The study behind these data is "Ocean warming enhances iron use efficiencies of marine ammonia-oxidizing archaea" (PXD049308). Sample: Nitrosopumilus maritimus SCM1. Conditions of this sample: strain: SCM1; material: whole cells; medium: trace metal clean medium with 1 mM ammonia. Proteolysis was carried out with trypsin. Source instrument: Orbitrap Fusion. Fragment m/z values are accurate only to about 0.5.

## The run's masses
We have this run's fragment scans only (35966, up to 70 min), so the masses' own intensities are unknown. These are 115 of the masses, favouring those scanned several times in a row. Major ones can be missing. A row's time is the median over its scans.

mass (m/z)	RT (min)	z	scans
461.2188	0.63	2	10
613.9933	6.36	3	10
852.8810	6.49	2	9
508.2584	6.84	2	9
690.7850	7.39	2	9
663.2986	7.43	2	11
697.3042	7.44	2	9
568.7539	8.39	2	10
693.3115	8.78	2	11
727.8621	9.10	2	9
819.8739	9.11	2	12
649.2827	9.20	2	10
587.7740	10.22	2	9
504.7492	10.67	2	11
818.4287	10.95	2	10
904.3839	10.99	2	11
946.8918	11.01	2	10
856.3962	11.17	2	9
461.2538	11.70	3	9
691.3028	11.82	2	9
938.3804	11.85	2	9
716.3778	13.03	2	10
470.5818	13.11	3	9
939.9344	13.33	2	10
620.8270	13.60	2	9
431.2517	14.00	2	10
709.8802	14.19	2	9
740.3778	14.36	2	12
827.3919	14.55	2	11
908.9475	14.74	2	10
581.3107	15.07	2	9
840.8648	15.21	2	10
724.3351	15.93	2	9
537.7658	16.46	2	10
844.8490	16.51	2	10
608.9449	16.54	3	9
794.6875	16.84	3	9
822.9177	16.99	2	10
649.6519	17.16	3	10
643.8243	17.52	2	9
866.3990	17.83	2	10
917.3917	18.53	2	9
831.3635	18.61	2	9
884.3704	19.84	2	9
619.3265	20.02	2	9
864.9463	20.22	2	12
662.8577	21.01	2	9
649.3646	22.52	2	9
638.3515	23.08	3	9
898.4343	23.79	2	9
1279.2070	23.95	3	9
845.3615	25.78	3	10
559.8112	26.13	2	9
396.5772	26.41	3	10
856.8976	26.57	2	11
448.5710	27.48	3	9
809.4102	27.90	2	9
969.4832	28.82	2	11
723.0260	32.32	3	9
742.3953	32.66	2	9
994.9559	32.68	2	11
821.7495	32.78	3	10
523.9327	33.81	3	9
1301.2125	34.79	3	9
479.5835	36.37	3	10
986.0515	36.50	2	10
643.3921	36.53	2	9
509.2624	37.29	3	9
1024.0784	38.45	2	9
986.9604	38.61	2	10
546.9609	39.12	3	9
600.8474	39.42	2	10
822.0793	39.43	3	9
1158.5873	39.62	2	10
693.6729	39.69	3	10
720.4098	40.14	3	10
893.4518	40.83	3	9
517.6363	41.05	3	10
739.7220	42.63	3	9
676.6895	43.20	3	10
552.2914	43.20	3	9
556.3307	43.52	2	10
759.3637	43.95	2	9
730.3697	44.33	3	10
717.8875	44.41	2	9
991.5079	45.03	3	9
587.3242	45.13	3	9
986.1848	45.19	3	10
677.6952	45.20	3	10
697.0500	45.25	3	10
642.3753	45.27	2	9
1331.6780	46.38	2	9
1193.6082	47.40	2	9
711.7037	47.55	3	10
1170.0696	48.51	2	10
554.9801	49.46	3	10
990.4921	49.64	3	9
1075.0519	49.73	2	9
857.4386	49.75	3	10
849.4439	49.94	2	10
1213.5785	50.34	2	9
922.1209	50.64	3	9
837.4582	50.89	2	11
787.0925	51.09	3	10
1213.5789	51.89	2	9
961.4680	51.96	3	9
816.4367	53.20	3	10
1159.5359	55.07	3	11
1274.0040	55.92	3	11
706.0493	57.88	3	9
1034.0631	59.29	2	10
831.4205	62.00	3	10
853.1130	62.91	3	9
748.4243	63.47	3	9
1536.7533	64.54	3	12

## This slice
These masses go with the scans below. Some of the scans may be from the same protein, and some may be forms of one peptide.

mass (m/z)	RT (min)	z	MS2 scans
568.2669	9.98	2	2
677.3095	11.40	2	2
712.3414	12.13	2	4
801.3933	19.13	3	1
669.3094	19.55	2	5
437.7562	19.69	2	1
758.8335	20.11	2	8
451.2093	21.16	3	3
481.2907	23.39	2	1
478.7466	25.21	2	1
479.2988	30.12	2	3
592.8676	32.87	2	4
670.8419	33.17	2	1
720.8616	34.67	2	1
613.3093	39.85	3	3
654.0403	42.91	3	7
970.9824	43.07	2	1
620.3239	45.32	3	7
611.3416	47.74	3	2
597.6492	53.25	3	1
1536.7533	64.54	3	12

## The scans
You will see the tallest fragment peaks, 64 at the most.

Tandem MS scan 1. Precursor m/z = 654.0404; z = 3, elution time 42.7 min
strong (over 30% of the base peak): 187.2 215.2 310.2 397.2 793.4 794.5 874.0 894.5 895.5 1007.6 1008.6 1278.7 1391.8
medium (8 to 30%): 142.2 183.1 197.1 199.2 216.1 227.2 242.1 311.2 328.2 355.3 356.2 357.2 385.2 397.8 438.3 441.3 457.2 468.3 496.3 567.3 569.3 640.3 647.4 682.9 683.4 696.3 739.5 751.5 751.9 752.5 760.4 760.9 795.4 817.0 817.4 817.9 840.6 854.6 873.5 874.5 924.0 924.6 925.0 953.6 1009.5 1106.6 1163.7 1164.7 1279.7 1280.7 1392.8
Assignment: ITLLQLDGVLTPEEYKK
Probability: 0.99
Fragment annotation:
187.2,a2+
197.1,b2-H2O+
215.2,b2+
310.2,b3-H2O+
328.2,b3+
397.2,y6++
438.3,y3+
441.3,b4+
567.3,y4+
569.3,b5+
696.3,y5+
751.5,y13-H2O++
760.4,y13++
793.4,y6+
794.5,y6+ 13C
817.0,y14++
854.6,b8+
873.5,y15++
894.5,y7+
895.5,y7+ 13C
924.0,y16++
953.6,b9+
1007.6,y8+
1008.6,y8+ 13C
1106.6,y9+
1163.7,y10+
1164.7,y10+ 13C
1278.7,y11+
1279.7,y11+ 13C
1391.8,y12+
1392.8,y12+ 13C

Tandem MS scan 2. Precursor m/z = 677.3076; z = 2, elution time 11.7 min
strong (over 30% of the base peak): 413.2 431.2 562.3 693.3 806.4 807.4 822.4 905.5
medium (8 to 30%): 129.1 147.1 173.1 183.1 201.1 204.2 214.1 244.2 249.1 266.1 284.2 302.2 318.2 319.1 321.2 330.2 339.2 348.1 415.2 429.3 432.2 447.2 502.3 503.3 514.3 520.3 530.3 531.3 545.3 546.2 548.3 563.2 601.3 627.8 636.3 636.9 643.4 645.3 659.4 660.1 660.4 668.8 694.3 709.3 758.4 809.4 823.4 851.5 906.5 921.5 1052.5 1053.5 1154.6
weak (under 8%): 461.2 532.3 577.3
Assignment: EATM[Oxidation]VLMDENGK
Probability: 0.95
Fragment annotation:
129.1,y1-H2O+
147.1,y1+
173.1,a2+
183.1,b2-H2O+
201.1,b2+
204.2,y2+
284.2,b3-H2O+
302.2,b3+
318.2,y3+
429.3,y4-H2O+
431.2,b4-H2O+
432.2,b4-H2O+ 13C
447.2,y4+
520.3,a5+
530.3,b5-H2O+
548.3,b5+
562.3,y5+
563.2,y5+ 13C
577.3,y10++
643.4,b6-H2O+
693.3,y6+
694.3,y6+ 13C
806.4,y7+
807.4,y7+ 13C
905.5,y8+
906.5,y8+ 13C
1052.5,y9+
1053.5,y9+ 13C

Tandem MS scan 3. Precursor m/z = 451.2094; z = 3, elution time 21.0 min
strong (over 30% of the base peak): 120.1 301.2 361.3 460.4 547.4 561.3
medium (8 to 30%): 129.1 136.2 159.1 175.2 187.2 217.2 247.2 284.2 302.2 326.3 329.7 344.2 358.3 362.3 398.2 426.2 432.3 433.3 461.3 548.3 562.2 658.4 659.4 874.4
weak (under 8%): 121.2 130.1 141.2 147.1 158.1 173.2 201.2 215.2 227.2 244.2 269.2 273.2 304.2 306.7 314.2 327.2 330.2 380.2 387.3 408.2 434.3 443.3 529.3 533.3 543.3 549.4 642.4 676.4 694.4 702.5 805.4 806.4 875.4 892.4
Assignment: YHMEPFSVGER
Probability: 0.99
Fragment annotation:
120.1,immonium F
136.2,immonium Y
175.2,y1+
273.2,a2+
301.2,b2+
304.2,y2+
329.7,b5++
344.2,y3-NH3+
361.3,y3+
362.3,y3+ 13C
432.3,b3+
433.3,b3+ 13C
443.3,y4-NH3+
460.4,y4+
461.3,y4+ 13C
529.3,y5-H2O+
533.3,a4+
543.3,b4-H2O+
547.4,y5+
548.3,y5+ 13C
561.3,b4+
562.2,b4+ 13C
658.4,b5+
659.4,b5+ 13C
676.4,y6-H2O+
694.4,y6+
805.4,b6+
874.4,b7-H2O+
892.4,b7+

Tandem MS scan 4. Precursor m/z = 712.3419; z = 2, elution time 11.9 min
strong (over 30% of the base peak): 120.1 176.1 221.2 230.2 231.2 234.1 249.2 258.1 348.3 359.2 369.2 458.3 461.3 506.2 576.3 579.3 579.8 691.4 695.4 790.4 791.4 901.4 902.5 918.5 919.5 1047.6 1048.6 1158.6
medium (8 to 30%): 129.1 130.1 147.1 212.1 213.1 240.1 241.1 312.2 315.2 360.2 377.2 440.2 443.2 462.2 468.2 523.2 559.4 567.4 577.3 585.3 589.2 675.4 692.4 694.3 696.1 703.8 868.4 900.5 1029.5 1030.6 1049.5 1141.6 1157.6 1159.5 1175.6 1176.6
Assignment: FTQEQVDDLNSK
Probability: 0.99
Fragment annotation:
129.1,y1-H2O+
147.1,y1+
221.2,a2+
234.1,y2+
249.2,b2+
348.3,y3+
359.2,b3-H2O+
377.2,b3+
443.2,y4-H2O+
461.3,y4+
462.2,y4+ 13C
506.2,b4+
559.4,y5-NH3+
576.3,y5+
577.3,y5+ 13C
691.4,y6+
692.4,y6+ 13C
790.4,y7+
791.4,y7+ 13C
900.5,y8-H2O+
918.5,y8+
919.5,y8+ 13C
1029.5,y9-H2O+
1047.6,y9+
1048.6,y9+ 13C
1157.6,y10-H2O+
1175.6,y10+

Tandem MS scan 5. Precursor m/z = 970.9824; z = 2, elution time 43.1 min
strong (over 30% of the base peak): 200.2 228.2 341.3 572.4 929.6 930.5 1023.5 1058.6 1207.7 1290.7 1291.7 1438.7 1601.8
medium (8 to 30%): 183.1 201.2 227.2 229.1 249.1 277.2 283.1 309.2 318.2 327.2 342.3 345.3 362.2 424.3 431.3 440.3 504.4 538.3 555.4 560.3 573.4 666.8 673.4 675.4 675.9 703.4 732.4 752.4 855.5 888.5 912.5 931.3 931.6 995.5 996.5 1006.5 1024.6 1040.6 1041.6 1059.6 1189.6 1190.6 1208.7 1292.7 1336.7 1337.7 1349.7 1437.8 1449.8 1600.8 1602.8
Assignment: NIIYFTMEPEMPINTK
Probability: 0.99
Fragment annotation:
200.2,a2+
228.2,b2+
341.3,b3+
345.3,y3-NH3+
362.2,y3+
504.4,b4+
555.4,y5-NH3+
572.4,y5+
573.4,y5+ 13C
703.4,y6+
752.4,b6+
855.5,a7+
912.5,y8-NH3+
929.6,y8+
930.5,y8+ 13C
995.5,b8-NH3+
1058.6,y9+
1059.6,y9+ 13C
1189.6,y10+
1290.7,y11+
1291.7,y11+ 13C
1437.8,y12+
1438.7,a12+
1600.8,y13+

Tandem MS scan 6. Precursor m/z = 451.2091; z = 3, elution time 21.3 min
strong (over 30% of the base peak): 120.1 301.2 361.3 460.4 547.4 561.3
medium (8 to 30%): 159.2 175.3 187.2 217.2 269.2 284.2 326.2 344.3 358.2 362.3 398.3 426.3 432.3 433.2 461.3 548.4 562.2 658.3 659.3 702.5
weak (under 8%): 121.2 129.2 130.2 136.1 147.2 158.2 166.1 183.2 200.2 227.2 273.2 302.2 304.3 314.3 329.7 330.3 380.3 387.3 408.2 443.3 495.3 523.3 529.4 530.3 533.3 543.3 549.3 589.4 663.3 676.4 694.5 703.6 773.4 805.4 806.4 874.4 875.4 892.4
The same precursor as scan 3 and at about the same time. Recurring here: that scan's b6+, b7+, y1+, y2+, y3+, y4+, y5+ and y6+.
Assignment: YHMEPFSVGER
Probability: 0.99
Fragment annotation:
120.1,immonium F
158.2,y1-NH3+
175.3,y1+
273.2,a2+
284.2,b2-NH3+
301.2,b2+
304.3,y2+
329.7,b5++
344.3,y3-NH3+
361.3,y3+
362.3,y3+ 13C
432.3,b3+
433.2,b3+ 13C
443.3,y4-NH3+
460.4,y4+
461.3,y4+ 13C
529.4,y5-H2O+
533.3,a4+
543.3,b4-H2O+
547.4,y5+
548.4,y5+ 13C
561.3,b4+
562.2,b4+ 13C
589.4,b10++
658.3,b5+
659.3,b5+ 13C
694.5,y6+
773.4,y7-H2O+
805.4,b6+
874.4,b7-H2O+
875.4,b7-H2O+ 13C
892.4,b7+

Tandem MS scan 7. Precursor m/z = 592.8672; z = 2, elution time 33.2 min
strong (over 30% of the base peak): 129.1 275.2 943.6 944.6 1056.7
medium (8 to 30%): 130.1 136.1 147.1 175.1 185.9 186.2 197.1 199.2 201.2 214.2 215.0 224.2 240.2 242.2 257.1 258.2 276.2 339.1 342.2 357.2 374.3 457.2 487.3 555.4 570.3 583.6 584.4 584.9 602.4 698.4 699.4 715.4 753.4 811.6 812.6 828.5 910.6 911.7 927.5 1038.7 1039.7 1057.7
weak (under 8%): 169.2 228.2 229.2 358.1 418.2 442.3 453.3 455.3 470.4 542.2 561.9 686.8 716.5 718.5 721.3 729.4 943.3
Assignment: KIDLLDIVQK
Probability: 0.99
Fragment annotation:
129.1,y1-H2O+
147.1,y1+
214.2,a2+
224.2,b2-H2O+
242.2,b2+
257.1,y2-H2O+
275.2,y2+
339.1,b3-H2O+
357.2,b3+
358.1,b3+ 13C
374.3,y3+
442.3,a4+
453.3,b4-NH3+
487.3,y4+
555.4,a5+
602.4,y5+
698.4,b6+
699.4,b6+ 13C
715.4,y6+
716.5,y6+ 13C
811.6,b7+
812.6,b7+ 13C
828.5,y7+
910.6,b8+
911.7,b8+ 13C
943.6,y8+
944.6,y8+ 13C
1038.7,b9+
1056.7,y9+
1057.7,y9+ 13C

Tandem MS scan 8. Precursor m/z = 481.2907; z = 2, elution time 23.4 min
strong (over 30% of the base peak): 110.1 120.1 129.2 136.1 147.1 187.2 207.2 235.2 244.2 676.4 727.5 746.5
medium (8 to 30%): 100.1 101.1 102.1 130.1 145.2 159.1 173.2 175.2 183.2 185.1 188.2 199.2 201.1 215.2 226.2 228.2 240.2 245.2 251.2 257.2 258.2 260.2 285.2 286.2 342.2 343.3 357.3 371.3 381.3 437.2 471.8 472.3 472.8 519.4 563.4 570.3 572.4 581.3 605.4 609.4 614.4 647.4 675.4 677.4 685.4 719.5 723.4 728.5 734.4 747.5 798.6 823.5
Assignment: YALGTVIPK
Probability: 0.99
Fragment annotation:
129.2,y1-H2O+
147.1,y1+
207.2,a2+
226.2,y2-H2O+
235.2,b2+
244.2,y2+
357.3,y3+
472.3,precursor-H2O++
605.4,b6+
614.4,y6+
727.5,y7+
798.6,y8+

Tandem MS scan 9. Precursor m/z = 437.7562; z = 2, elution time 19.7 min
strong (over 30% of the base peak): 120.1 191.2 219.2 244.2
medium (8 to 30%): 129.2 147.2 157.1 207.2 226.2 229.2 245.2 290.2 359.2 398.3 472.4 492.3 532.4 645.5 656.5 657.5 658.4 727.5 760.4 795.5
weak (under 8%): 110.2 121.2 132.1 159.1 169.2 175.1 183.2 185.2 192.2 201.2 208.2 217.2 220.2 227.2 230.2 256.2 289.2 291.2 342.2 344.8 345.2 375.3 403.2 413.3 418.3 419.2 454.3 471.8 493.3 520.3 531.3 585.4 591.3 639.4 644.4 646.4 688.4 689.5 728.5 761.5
Assignment: FAAIIDPK
Probability: 0.99
Fragment annotation:
129.2,y1-H2O+
147.2,y1+
191.2,a2+
201.2,b2-H2O+
219.2,b2+
226.2,y2-H2O+
244.2,y2+
290.2,b3+
342.2,y3-NH3+
359.2,y3+
375.3,a4+
403.2,b4+
454.3,y4-H2O+
472.4,y4+
585.4,y5+
639.4,y6-NH3+
656.5,y6+
657.5,y6+ 13C
727.5,y7+

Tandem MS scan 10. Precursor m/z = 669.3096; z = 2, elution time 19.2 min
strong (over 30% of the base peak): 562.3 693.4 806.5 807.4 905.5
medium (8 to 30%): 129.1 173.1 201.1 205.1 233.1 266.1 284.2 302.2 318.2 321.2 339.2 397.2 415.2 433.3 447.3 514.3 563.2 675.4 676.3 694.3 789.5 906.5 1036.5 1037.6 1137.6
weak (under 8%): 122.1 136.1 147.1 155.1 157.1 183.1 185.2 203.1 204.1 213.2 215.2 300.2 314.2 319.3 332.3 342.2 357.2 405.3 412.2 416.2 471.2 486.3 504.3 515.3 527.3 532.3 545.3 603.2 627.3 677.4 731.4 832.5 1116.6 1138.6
Against scan 2, this peptide measures about 16.00 Da lighter. Recurring here: scan 2's b3+, y1+, y3+, y4+, y5+, y6+, y7+ and y8+. Moved by the same mass: that scan's b5+ to 532.3, y9+ to 1036.5.
Assignment: EATMVLMDENGK
Probability: 0.99
Fragment annotation:
129.1,y1-H2O+
147.1,y1+
173.1,a2+
183.1,b2-H2O+
201.1,b2+
284.2,b3-H2O+
300.2,y3-H2O+
302.2,b3+
318.2,y3+
405.3,a4+
415.2,b4-H2O+
433.3,b4+
447.3,y4+
504.3,a5+
514.3,b5-H2O+
532.3,b5+
545.3,y5-NH3+
562.3,y5+
563.2,y5+ 13C
627.3,b6-H2O+
675.4,y6-H2O+
676.3,y6-NH3+
677.4,y6-NH3+ 13C
693.4,y6+
694.3,y6+ 13C
789.5,y7-NH3+
806.5,y7+
807.4,y7+ 13C
905.5,y8+
906.5,y8+ 13C
1036.5,y9+
1037.6,y9+ 13C
1116.6,b10-H2O+
1137.6,y10+
1138.6,y10+ 13C

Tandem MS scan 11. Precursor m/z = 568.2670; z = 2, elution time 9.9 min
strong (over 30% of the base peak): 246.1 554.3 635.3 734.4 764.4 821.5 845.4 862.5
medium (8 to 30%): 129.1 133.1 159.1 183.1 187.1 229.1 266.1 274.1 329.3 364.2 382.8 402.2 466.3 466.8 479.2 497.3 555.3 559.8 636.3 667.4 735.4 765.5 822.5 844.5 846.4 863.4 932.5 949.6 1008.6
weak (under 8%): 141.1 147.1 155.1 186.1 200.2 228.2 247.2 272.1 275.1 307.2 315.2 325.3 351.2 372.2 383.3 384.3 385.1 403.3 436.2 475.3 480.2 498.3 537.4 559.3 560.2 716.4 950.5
Assignment: C[Carbamidomethyl]IQVGVDGC[Carbamidomethyl]K
Probability: 0.99
Fragment annotation:
129.1,y1-H2O+
133.1,a1+
147.1,y1+
246.1,a2+
274.1,b2+
307.2,y2+
364.2,y3+
385.1,b3-NH3+
402.2,b3+
403.3,b3+ 13C
479.2,y4+
480.2,y4+ 13C
559.3,precursor-H2O++
560.2,y5-H2O+
635.3,y6+
636.3,y6+ 13C
716.4,y7-H2O+
734.4,y7+
735.4,y7+ 13C
844.5,y8-H2O+
845.4,y8-NH3+
846.4,y8-NH3+ 13C
862.5,y8+
863.4,y8+ 13C

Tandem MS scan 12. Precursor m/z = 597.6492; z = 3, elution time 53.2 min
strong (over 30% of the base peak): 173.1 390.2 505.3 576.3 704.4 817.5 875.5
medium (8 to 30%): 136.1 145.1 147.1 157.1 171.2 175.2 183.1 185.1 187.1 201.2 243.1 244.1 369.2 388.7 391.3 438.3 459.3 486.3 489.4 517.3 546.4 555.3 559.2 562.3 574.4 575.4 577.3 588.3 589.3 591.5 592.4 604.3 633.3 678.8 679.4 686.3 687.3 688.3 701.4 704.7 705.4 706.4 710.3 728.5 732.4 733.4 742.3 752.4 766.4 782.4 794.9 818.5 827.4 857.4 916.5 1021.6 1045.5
Assignment: TAVDVFIEVLQADGGTR
Probability: 0.99
Fragment annotation:
145.1,a2+
157.1,y1-H2O+
173.1,b2+
175.2,y1+
369.2,b4-H2O+
390.2,y4+
391.3,y4+ 13C
438.3,b8++
486.3,b5+
505.3,y5+
576.3,y6+
577.3,y6+ 13C
633.3,b6+
686.3,y7-H2O+
687.3,y7-NH3+
701.4,b13++
704.4,y7+
728.5,b7-H2O+
817.5,y8+
818.5,y8+ 13C
875.5,b8+
916.5,y9+
1045.5,y10+

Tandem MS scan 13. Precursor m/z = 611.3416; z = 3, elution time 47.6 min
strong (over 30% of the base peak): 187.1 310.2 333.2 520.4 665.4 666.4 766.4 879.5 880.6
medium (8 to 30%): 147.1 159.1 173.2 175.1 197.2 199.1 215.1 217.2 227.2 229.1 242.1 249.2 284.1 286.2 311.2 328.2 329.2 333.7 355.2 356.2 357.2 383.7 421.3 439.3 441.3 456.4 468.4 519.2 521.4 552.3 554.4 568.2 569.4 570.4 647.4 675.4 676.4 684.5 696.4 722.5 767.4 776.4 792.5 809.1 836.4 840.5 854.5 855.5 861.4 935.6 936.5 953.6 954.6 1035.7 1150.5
Compared with scan 1, the neutral mass is about 128.10 Da lighter. Shared peaks include scan 1's b2+, b3+, b4+, b5+, b8+ and b9+. Moved by the same mass, divided by the ion's charge: scan 1's y3+ to 310.2 (y2+ here), y4+ to 439.3 (y3+ here), y5+ to 568.2 (y4+ here), y6+ to 665.4 (y5+ here), y6++ to 333.2 (y5++ here).
Assignment: ITLLQLDGVLTPEEYK
Probability: 0.99
Fragment annotation:
147.1,y1+
187.1,a2+
215.1,b2+
310.2,y2+
328.2,b3+
333.2,y5++
383.7,y6++
421.3,y3-H2O+
439.3,y3+
441.3,b4+
468.4,b9-H2O++
568.2,y4+
569.4,b5+
665.4,y5+
666.4,y5+ 13C
696.4,y12++
766.4,y6+
767.4,y6+ 13C
854.5,b8+
855.5,b8+ 13C
879.5,y7+
880.6,y7+ 13C
935.6,b9-H2O+
953.6,b9+
954.6,b9+ 13C
1035.7,y9+
1150.5,y10+

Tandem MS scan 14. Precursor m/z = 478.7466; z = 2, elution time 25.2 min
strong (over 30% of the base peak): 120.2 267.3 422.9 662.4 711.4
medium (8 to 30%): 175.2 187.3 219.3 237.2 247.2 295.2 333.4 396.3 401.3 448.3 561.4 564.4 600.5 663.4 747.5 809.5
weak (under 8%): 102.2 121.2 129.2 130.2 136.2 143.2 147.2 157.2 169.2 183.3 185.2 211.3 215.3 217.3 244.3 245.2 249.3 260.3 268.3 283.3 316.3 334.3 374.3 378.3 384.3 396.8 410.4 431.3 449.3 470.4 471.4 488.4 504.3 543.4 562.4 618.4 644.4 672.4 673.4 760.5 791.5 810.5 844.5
Assignment: FFTLDTGR
Probability: 0.99
Fragment annotation:
157.2,y1-H2O+
175.2,y1+
215.3,y2-NH3+
267.3,a2+
295.2,b2+
316.3,y3-NH3+
333.4,y3+
378.3,b3-H2O+
396.3,b3+
431.3,y4-NH3+
448.3,y4+
449.3,y4+ 13C
543.4,y5-H2O+
561.4,y5+
562.4,y5+ 13C
644.4,y6-H2O+
662.4,y6+
663.4,y6+ 13C
791.5,y7-H2O+
809.5,y7+
810.5,y7+ 13C

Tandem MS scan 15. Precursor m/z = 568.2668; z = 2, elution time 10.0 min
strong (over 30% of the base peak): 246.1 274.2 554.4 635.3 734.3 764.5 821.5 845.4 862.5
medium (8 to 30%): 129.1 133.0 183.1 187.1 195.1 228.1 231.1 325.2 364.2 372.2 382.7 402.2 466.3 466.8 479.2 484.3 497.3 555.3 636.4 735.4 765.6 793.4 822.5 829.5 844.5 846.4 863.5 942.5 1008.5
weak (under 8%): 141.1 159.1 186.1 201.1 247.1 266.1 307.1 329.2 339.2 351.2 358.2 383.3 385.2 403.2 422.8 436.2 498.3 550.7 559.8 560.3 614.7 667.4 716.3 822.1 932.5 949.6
Same precursor as scan 11 and at about the same time. Shared peaks include scan 11's b2+, b3+, y2+, y3+, y4+, y6+, y7+ and y8+.
Assignment: C[Carbamidomethyl]IQVGVDGC[Carbamidomethyl]K
Probability: 0.99
Fragment annotation:
129.1,y1-H2O+
133.0,a1+
246.1,a2+
274.2,b2+
307.1,y2+
364.2,y3+
385.2,b3-NH3+
402.2,b3+
403.2,b3+ 13C
422.8,y8-H2O++
479.2,y4+
484.3,b4-NH3+
560.3,y5-H2O+
635.3,y6+
636.4,y6+ 13C
716.3,y7-H2O+
734.3,y7+
735.4,y7+ 13C
829.5,b8+
844.5,y8-H2O+
845.4,y8-NH3+
846.4,y8-NH3+ 13C
862.5,y8+
863.5,y8+ 13C

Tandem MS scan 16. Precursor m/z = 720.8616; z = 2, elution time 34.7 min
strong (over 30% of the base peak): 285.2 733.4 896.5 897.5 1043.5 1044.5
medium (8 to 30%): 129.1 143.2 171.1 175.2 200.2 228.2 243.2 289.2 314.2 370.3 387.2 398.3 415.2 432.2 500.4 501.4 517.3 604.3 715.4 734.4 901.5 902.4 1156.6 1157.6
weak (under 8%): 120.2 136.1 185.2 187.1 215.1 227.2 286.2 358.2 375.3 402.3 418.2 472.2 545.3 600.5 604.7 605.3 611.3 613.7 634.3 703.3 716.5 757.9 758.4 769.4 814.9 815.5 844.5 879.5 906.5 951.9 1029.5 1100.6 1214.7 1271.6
Assignment: GLNLFYESVENR
Probability: 0.99
Fragment annotation:
120.2,immonium F
136.1,immonium Y
143.2,a2+
171.1,b2+
175.2,y1+
285.2,b3+
289.2,y2+
358.2,y6-H2O++
370.3,a4+
398.3,b4+
418.2,y3+
500.4,y4-NH3+
517.3,y4+
545.3,b5+
604.3,y5+
715.4,y6-H2O+
733.4,y6+
734.4,y6+ 13C
879.5,y7-NH3+
896.5,y7+
897.5,y7+ 13C
906.5,b8-H2O+
1043.5,y8+
1044.5,y8+ 13C
1156.6,y9+

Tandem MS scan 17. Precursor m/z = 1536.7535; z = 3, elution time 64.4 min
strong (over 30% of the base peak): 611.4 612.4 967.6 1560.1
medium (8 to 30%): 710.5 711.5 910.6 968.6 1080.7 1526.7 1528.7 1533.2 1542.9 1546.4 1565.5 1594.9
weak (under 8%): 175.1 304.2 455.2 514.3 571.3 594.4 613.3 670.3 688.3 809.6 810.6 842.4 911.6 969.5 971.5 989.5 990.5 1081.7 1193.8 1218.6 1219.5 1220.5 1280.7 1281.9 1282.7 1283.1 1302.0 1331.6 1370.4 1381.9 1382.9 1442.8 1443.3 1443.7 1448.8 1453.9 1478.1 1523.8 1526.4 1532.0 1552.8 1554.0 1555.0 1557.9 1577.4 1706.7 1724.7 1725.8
Assignment: not identified

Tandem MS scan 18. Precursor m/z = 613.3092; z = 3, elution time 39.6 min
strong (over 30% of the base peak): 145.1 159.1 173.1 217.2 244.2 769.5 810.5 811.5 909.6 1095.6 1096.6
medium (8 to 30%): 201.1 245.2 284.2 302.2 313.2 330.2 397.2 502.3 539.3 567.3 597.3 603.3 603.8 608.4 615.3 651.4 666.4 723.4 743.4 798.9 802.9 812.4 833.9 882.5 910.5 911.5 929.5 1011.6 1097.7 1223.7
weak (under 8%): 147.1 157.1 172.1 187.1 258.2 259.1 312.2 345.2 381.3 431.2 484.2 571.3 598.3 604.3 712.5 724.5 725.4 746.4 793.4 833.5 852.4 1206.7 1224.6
Assignment: TAEEALQWVSDNLHPK
Probability: 0.99
Fragment annotation:
145.1,a2+
147.1,y1+
159.1,immonium W
173.1,b2+
244.2,y2+
284.2,b3-H2O+
302.2,b3+
381.3,y3+
431.2,b4+
484.2,b5-H2O+
502.3,b5+
539.3,y9-H2O++
597.3,b6-H2O+
603.3,y10-H2O++
608.4,y5+
615.3,b6+
723.4,y6+
724.5,y6+ 13C
725.4,b7-H2O+
743.4,b7+
793.4,y7-NH3+
810.5,y7+
811.5,y7+ 13C
833.5,y14++
909.6,y8+
910.5,y8+ 13C
929.5,b8+
1011.6,b9-NH3+
1095.6,y9+
1096.6,y9+ 13C
1206.7,y10-NH3+
1223.7,y10+
1224.6,y10+ 13C

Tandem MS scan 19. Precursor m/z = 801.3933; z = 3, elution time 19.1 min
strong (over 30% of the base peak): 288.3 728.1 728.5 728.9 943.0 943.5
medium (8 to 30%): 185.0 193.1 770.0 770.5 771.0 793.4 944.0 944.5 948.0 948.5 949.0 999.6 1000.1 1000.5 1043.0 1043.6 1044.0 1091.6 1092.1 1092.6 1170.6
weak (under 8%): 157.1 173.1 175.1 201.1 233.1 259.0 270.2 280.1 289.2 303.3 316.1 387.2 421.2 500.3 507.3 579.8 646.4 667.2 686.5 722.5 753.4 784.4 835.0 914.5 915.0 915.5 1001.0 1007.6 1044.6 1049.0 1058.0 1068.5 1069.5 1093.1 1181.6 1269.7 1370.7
Assignment: GYPSIGC[Carbamidomethyl]EPC[Carbamidomethyl]TRPIKPGEDIR
Probability: 0.99
Fragment annotation:
157.1,y1-H2O+
175.1,y1+
193.1,a2+
270.2,y2-H2O+
288.3,y2+
387.2,b4-H2O+
500.3,b5-H2O+
686.5,y6+
728.5,y19+++
770.0,y13++
914.5,y15++
943.0,y16++
999.6,y17++
1007.6,y9-NH3+
1043.0,y18++
1049.0,b19-H2O++
1058.0,b19++
1091.6,y19++

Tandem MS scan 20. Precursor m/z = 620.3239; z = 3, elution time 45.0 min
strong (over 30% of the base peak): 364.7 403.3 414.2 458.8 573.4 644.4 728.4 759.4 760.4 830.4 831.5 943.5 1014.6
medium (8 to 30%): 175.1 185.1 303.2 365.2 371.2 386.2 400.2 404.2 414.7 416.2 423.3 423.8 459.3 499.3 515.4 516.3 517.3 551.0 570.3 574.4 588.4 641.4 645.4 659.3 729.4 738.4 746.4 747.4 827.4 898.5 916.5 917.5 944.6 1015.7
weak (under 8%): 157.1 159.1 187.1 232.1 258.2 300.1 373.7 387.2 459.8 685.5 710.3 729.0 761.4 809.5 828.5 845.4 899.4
Assignment: C[Carbamidomethyl]AALTAASVALADAGIPMR
Probability: 0.99
Fragment annotation:
157.1,y1-H2O+
175.1,y1+
232.1,b2+
303.2,b3+
373.7,b8++
386.2,y3-NH3+
387.2,y3-NH3+ 13C
403.3,y3+
404.2,y3+ 13C
414.2,b9-H2O++
416.2,b4+
423.3,b9++
458.8,b10++
515.4,b11++
516.3,y4+
551.0,b12++
570.3,b6-H2O+
573.4,y5+
574.4,y5+ 13C
588.4,b6+
641.4,b7-H2O+
644.4,y6+
645.4,y6+ 13C
659.3,b7+
728.4,b8-H2O+
729.0,b16++
746.4,b8+
747.4,b8+ 13C
759.4,y7+
760.4,y7+ 13C
830.4,y8+
831.5,y8+ 13C
845.4,b9+
898.5,b10-H2O+
899.4,b10-H2O+ 13C
916.5,b10+
917.5,b10+ 13C
943.5,y9+
944.6,y9+ 13C
1014.6,y10+
1015.7,y10+ 13C

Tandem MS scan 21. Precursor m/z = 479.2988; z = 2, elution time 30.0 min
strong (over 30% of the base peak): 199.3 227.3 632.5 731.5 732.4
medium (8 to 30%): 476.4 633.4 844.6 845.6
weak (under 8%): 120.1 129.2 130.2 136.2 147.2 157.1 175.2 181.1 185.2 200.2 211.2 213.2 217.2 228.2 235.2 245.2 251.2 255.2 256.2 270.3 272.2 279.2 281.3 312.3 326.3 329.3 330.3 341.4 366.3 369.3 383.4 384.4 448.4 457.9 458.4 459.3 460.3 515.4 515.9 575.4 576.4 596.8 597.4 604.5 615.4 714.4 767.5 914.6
Assignment: ILVGVFGPR
Probability: 0.99
Fragment annotation:
120.1,immonium F
199.3,a2+
227.3,b2+
255.2,y2-NH3+
312.3,y3-NH3+
329.3,y3+
383.4,b4+
459.3,y4-NH3+
460.3,y4-NH3+ 13C
476.4,y4+
575.4,y5+
576.4,y5+ 13C
632.5,y6+
633.4,y6+ 13C
731.5,y7+
732.4,y7+ 13C
844.6,y8+
845.6,y8+ 13C

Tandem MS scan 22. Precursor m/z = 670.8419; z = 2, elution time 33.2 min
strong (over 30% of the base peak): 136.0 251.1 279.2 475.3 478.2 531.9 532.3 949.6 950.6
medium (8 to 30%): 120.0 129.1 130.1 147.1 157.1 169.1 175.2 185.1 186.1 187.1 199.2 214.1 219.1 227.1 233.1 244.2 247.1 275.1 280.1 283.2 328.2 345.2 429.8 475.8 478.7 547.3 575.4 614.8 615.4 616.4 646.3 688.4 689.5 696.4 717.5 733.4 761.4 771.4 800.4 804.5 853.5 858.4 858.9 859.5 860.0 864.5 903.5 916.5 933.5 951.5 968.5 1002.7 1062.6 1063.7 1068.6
Assignment: YDLPYNSLLDK
Probability: 0.99
Fragment annotation:
129.1,y1-H2O+
147.1,y1+
244.2,y2-H2O+
251.1,a2+
279.2,b2+
345.2,y6++
475.3,y8++
531.9,y9++
575.4,y5+
853.5,b7+
949.6,y8+
950.6,y8+ 13C
1062.6,y9+
1063.7,y9+ 13C

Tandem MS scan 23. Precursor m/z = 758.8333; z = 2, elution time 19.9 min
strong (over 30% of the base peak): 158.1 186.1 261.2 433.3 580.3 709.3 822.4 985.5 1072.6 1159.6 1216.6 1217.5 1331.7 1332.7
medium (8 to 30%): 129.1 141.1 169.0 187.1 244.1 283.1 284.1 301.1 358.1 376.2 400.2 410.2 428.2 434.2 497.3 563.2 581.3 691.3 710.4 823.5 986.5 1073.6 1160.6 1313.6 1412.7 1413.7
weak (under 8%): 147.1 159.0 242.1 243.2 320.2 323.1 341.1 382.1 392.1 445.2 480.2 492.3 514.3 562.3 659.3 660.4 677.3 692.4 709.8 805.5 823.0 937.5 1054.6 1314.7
Assignment: NADGSSYIEFGDNK
Probability: 0.99
Fragment annotation:
129.1,y1-H2O+
147.1,y1+
158.1,a2+
169.0,b2-NH3+
186.1,b2+
244.1,y2-NH3+
261.2,y2+
283.1,b3-H2O+
284.1,b3-NH3+
301.1,b3+
341.1,b4-NH3+
358.1,b4+
376.2,y3+
428.2,b5-NH3+
433.3,y4+
434.2,y4+ 13C
445.2,b5+
514.3,b6-H2O+
562.3,y5-H2O+
563.2,y5-NH3+
580.3,y5+
581.3,y5+ 13C
677.3,b7-H2O+
691.3,y6-H2O+
709.3,y6+
805.5,y7-NH3+
822.4,y7+
937.5,b9+
985.5,y8+
986.5,y8+ 13C
1054.6,y9-H2O+
1072.6,y9+
1073.6,y9+ 13C
1159.6,y10+
1160.6,y10+ 13C
1216.6,y11+
1217.5,y11+ 13C
1313.6,y12-H2O+
1314.7,y12-H2O+ 13C
1331.7,y12+
1332.7,y12+ 13C

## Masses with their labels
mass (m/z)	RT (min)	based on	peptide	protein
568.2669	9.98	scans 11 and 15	C[Carbamidomethyl]IQVGVDGC[Carbamidomethyl]K	rrp41
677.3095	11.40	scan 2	EATM[Oxidation]VLMDENGK	rrp41
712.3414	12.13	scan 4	FTQEQVDDLNSK	Adenosine 5'-phosphosulfate reductase (A9A540)
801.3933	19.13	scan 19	GYPSIGC[Carbamidomethyl]EPC[Carbamidomethyl]TRPIKPGEDIR	Adenosine 5'-phosphosulfate reductase (A9A540)
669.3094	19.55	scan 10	EATMVLMDENGK	rrp41
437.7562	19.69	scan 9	FAAIIDPK	Roadblock/LC7 family protein (A9A4G3)
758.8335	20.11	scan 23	NADGSSYIEFGDNK	rrp41
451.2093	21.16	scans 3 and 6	YHMEPFSVGER	rrp41
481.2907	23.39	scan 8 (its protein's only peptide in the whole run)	YALGTVIPK	dtdA (rests on one peptide)
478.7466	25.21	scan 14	FFTLDTGR	Adenosine 5'-phosphosulfate reductase (A9A540)
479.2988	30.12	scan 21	ILVGVFGPR	rrp41
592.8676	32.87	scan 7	KIDLLDIVQK	Roadblock/LC7 family protein (A9A4G3)
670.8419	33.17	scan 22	YDLPYNSLLDK	Adenosine 5'-phosphosulfate reductase (A9A540)
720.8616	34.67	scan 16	GLNLFYESVENR	Adenosine 5'-phosphosulfate reductase (A9A540)
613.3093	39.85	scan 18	TAEEALQWVSDNLHPK	Adenosine 5'-phosphosulfate reductase (A9A540)
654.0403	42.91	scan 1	ITLLQLDGVLTPEEYKK	rrp41
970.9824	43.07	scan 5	NIIYFTMEPEMPINTK	Roadblock/LC7 family protein (A9A4G3)
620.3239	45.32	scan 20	C[Carbamidomethyl]AALTAASVALADAGIPMR	rrp41
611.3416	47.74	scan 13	ITLLQLDGVLTPEEYK	rrp41
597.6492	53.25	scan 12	TAVDVFIEVLQADGGTR	rrp41
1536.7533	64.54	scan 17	not assigned	-

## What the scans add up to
- Scans 1, 2, 3, 6, 10, 11, 12, 13, 15, 20, 21 and 23: 9 peptides of Exosome complex component Rrp41 (rrp41, A9A5C9). These scans cover residues 5-16, 38-60, 79-89, 121-156 and 198-224 of its 244 residues.
- Scans 4, 14, 16, 18, 19 and 22: 6 peptides of Adenosine 5'-phosphosulfate reductase (Nmar_0049, A9A540). These scans cover residues 4-15, 18-33, 60-67, 105-116 and 186-217 of its 241 residues.
- Scans 5, 7 and 9: 3 peptides of Roadblock/LC7 family protein (Nmar_0756, A9A4G3). These scans cover residues 5-14, 24-31 and 96-111 of its 125 residues.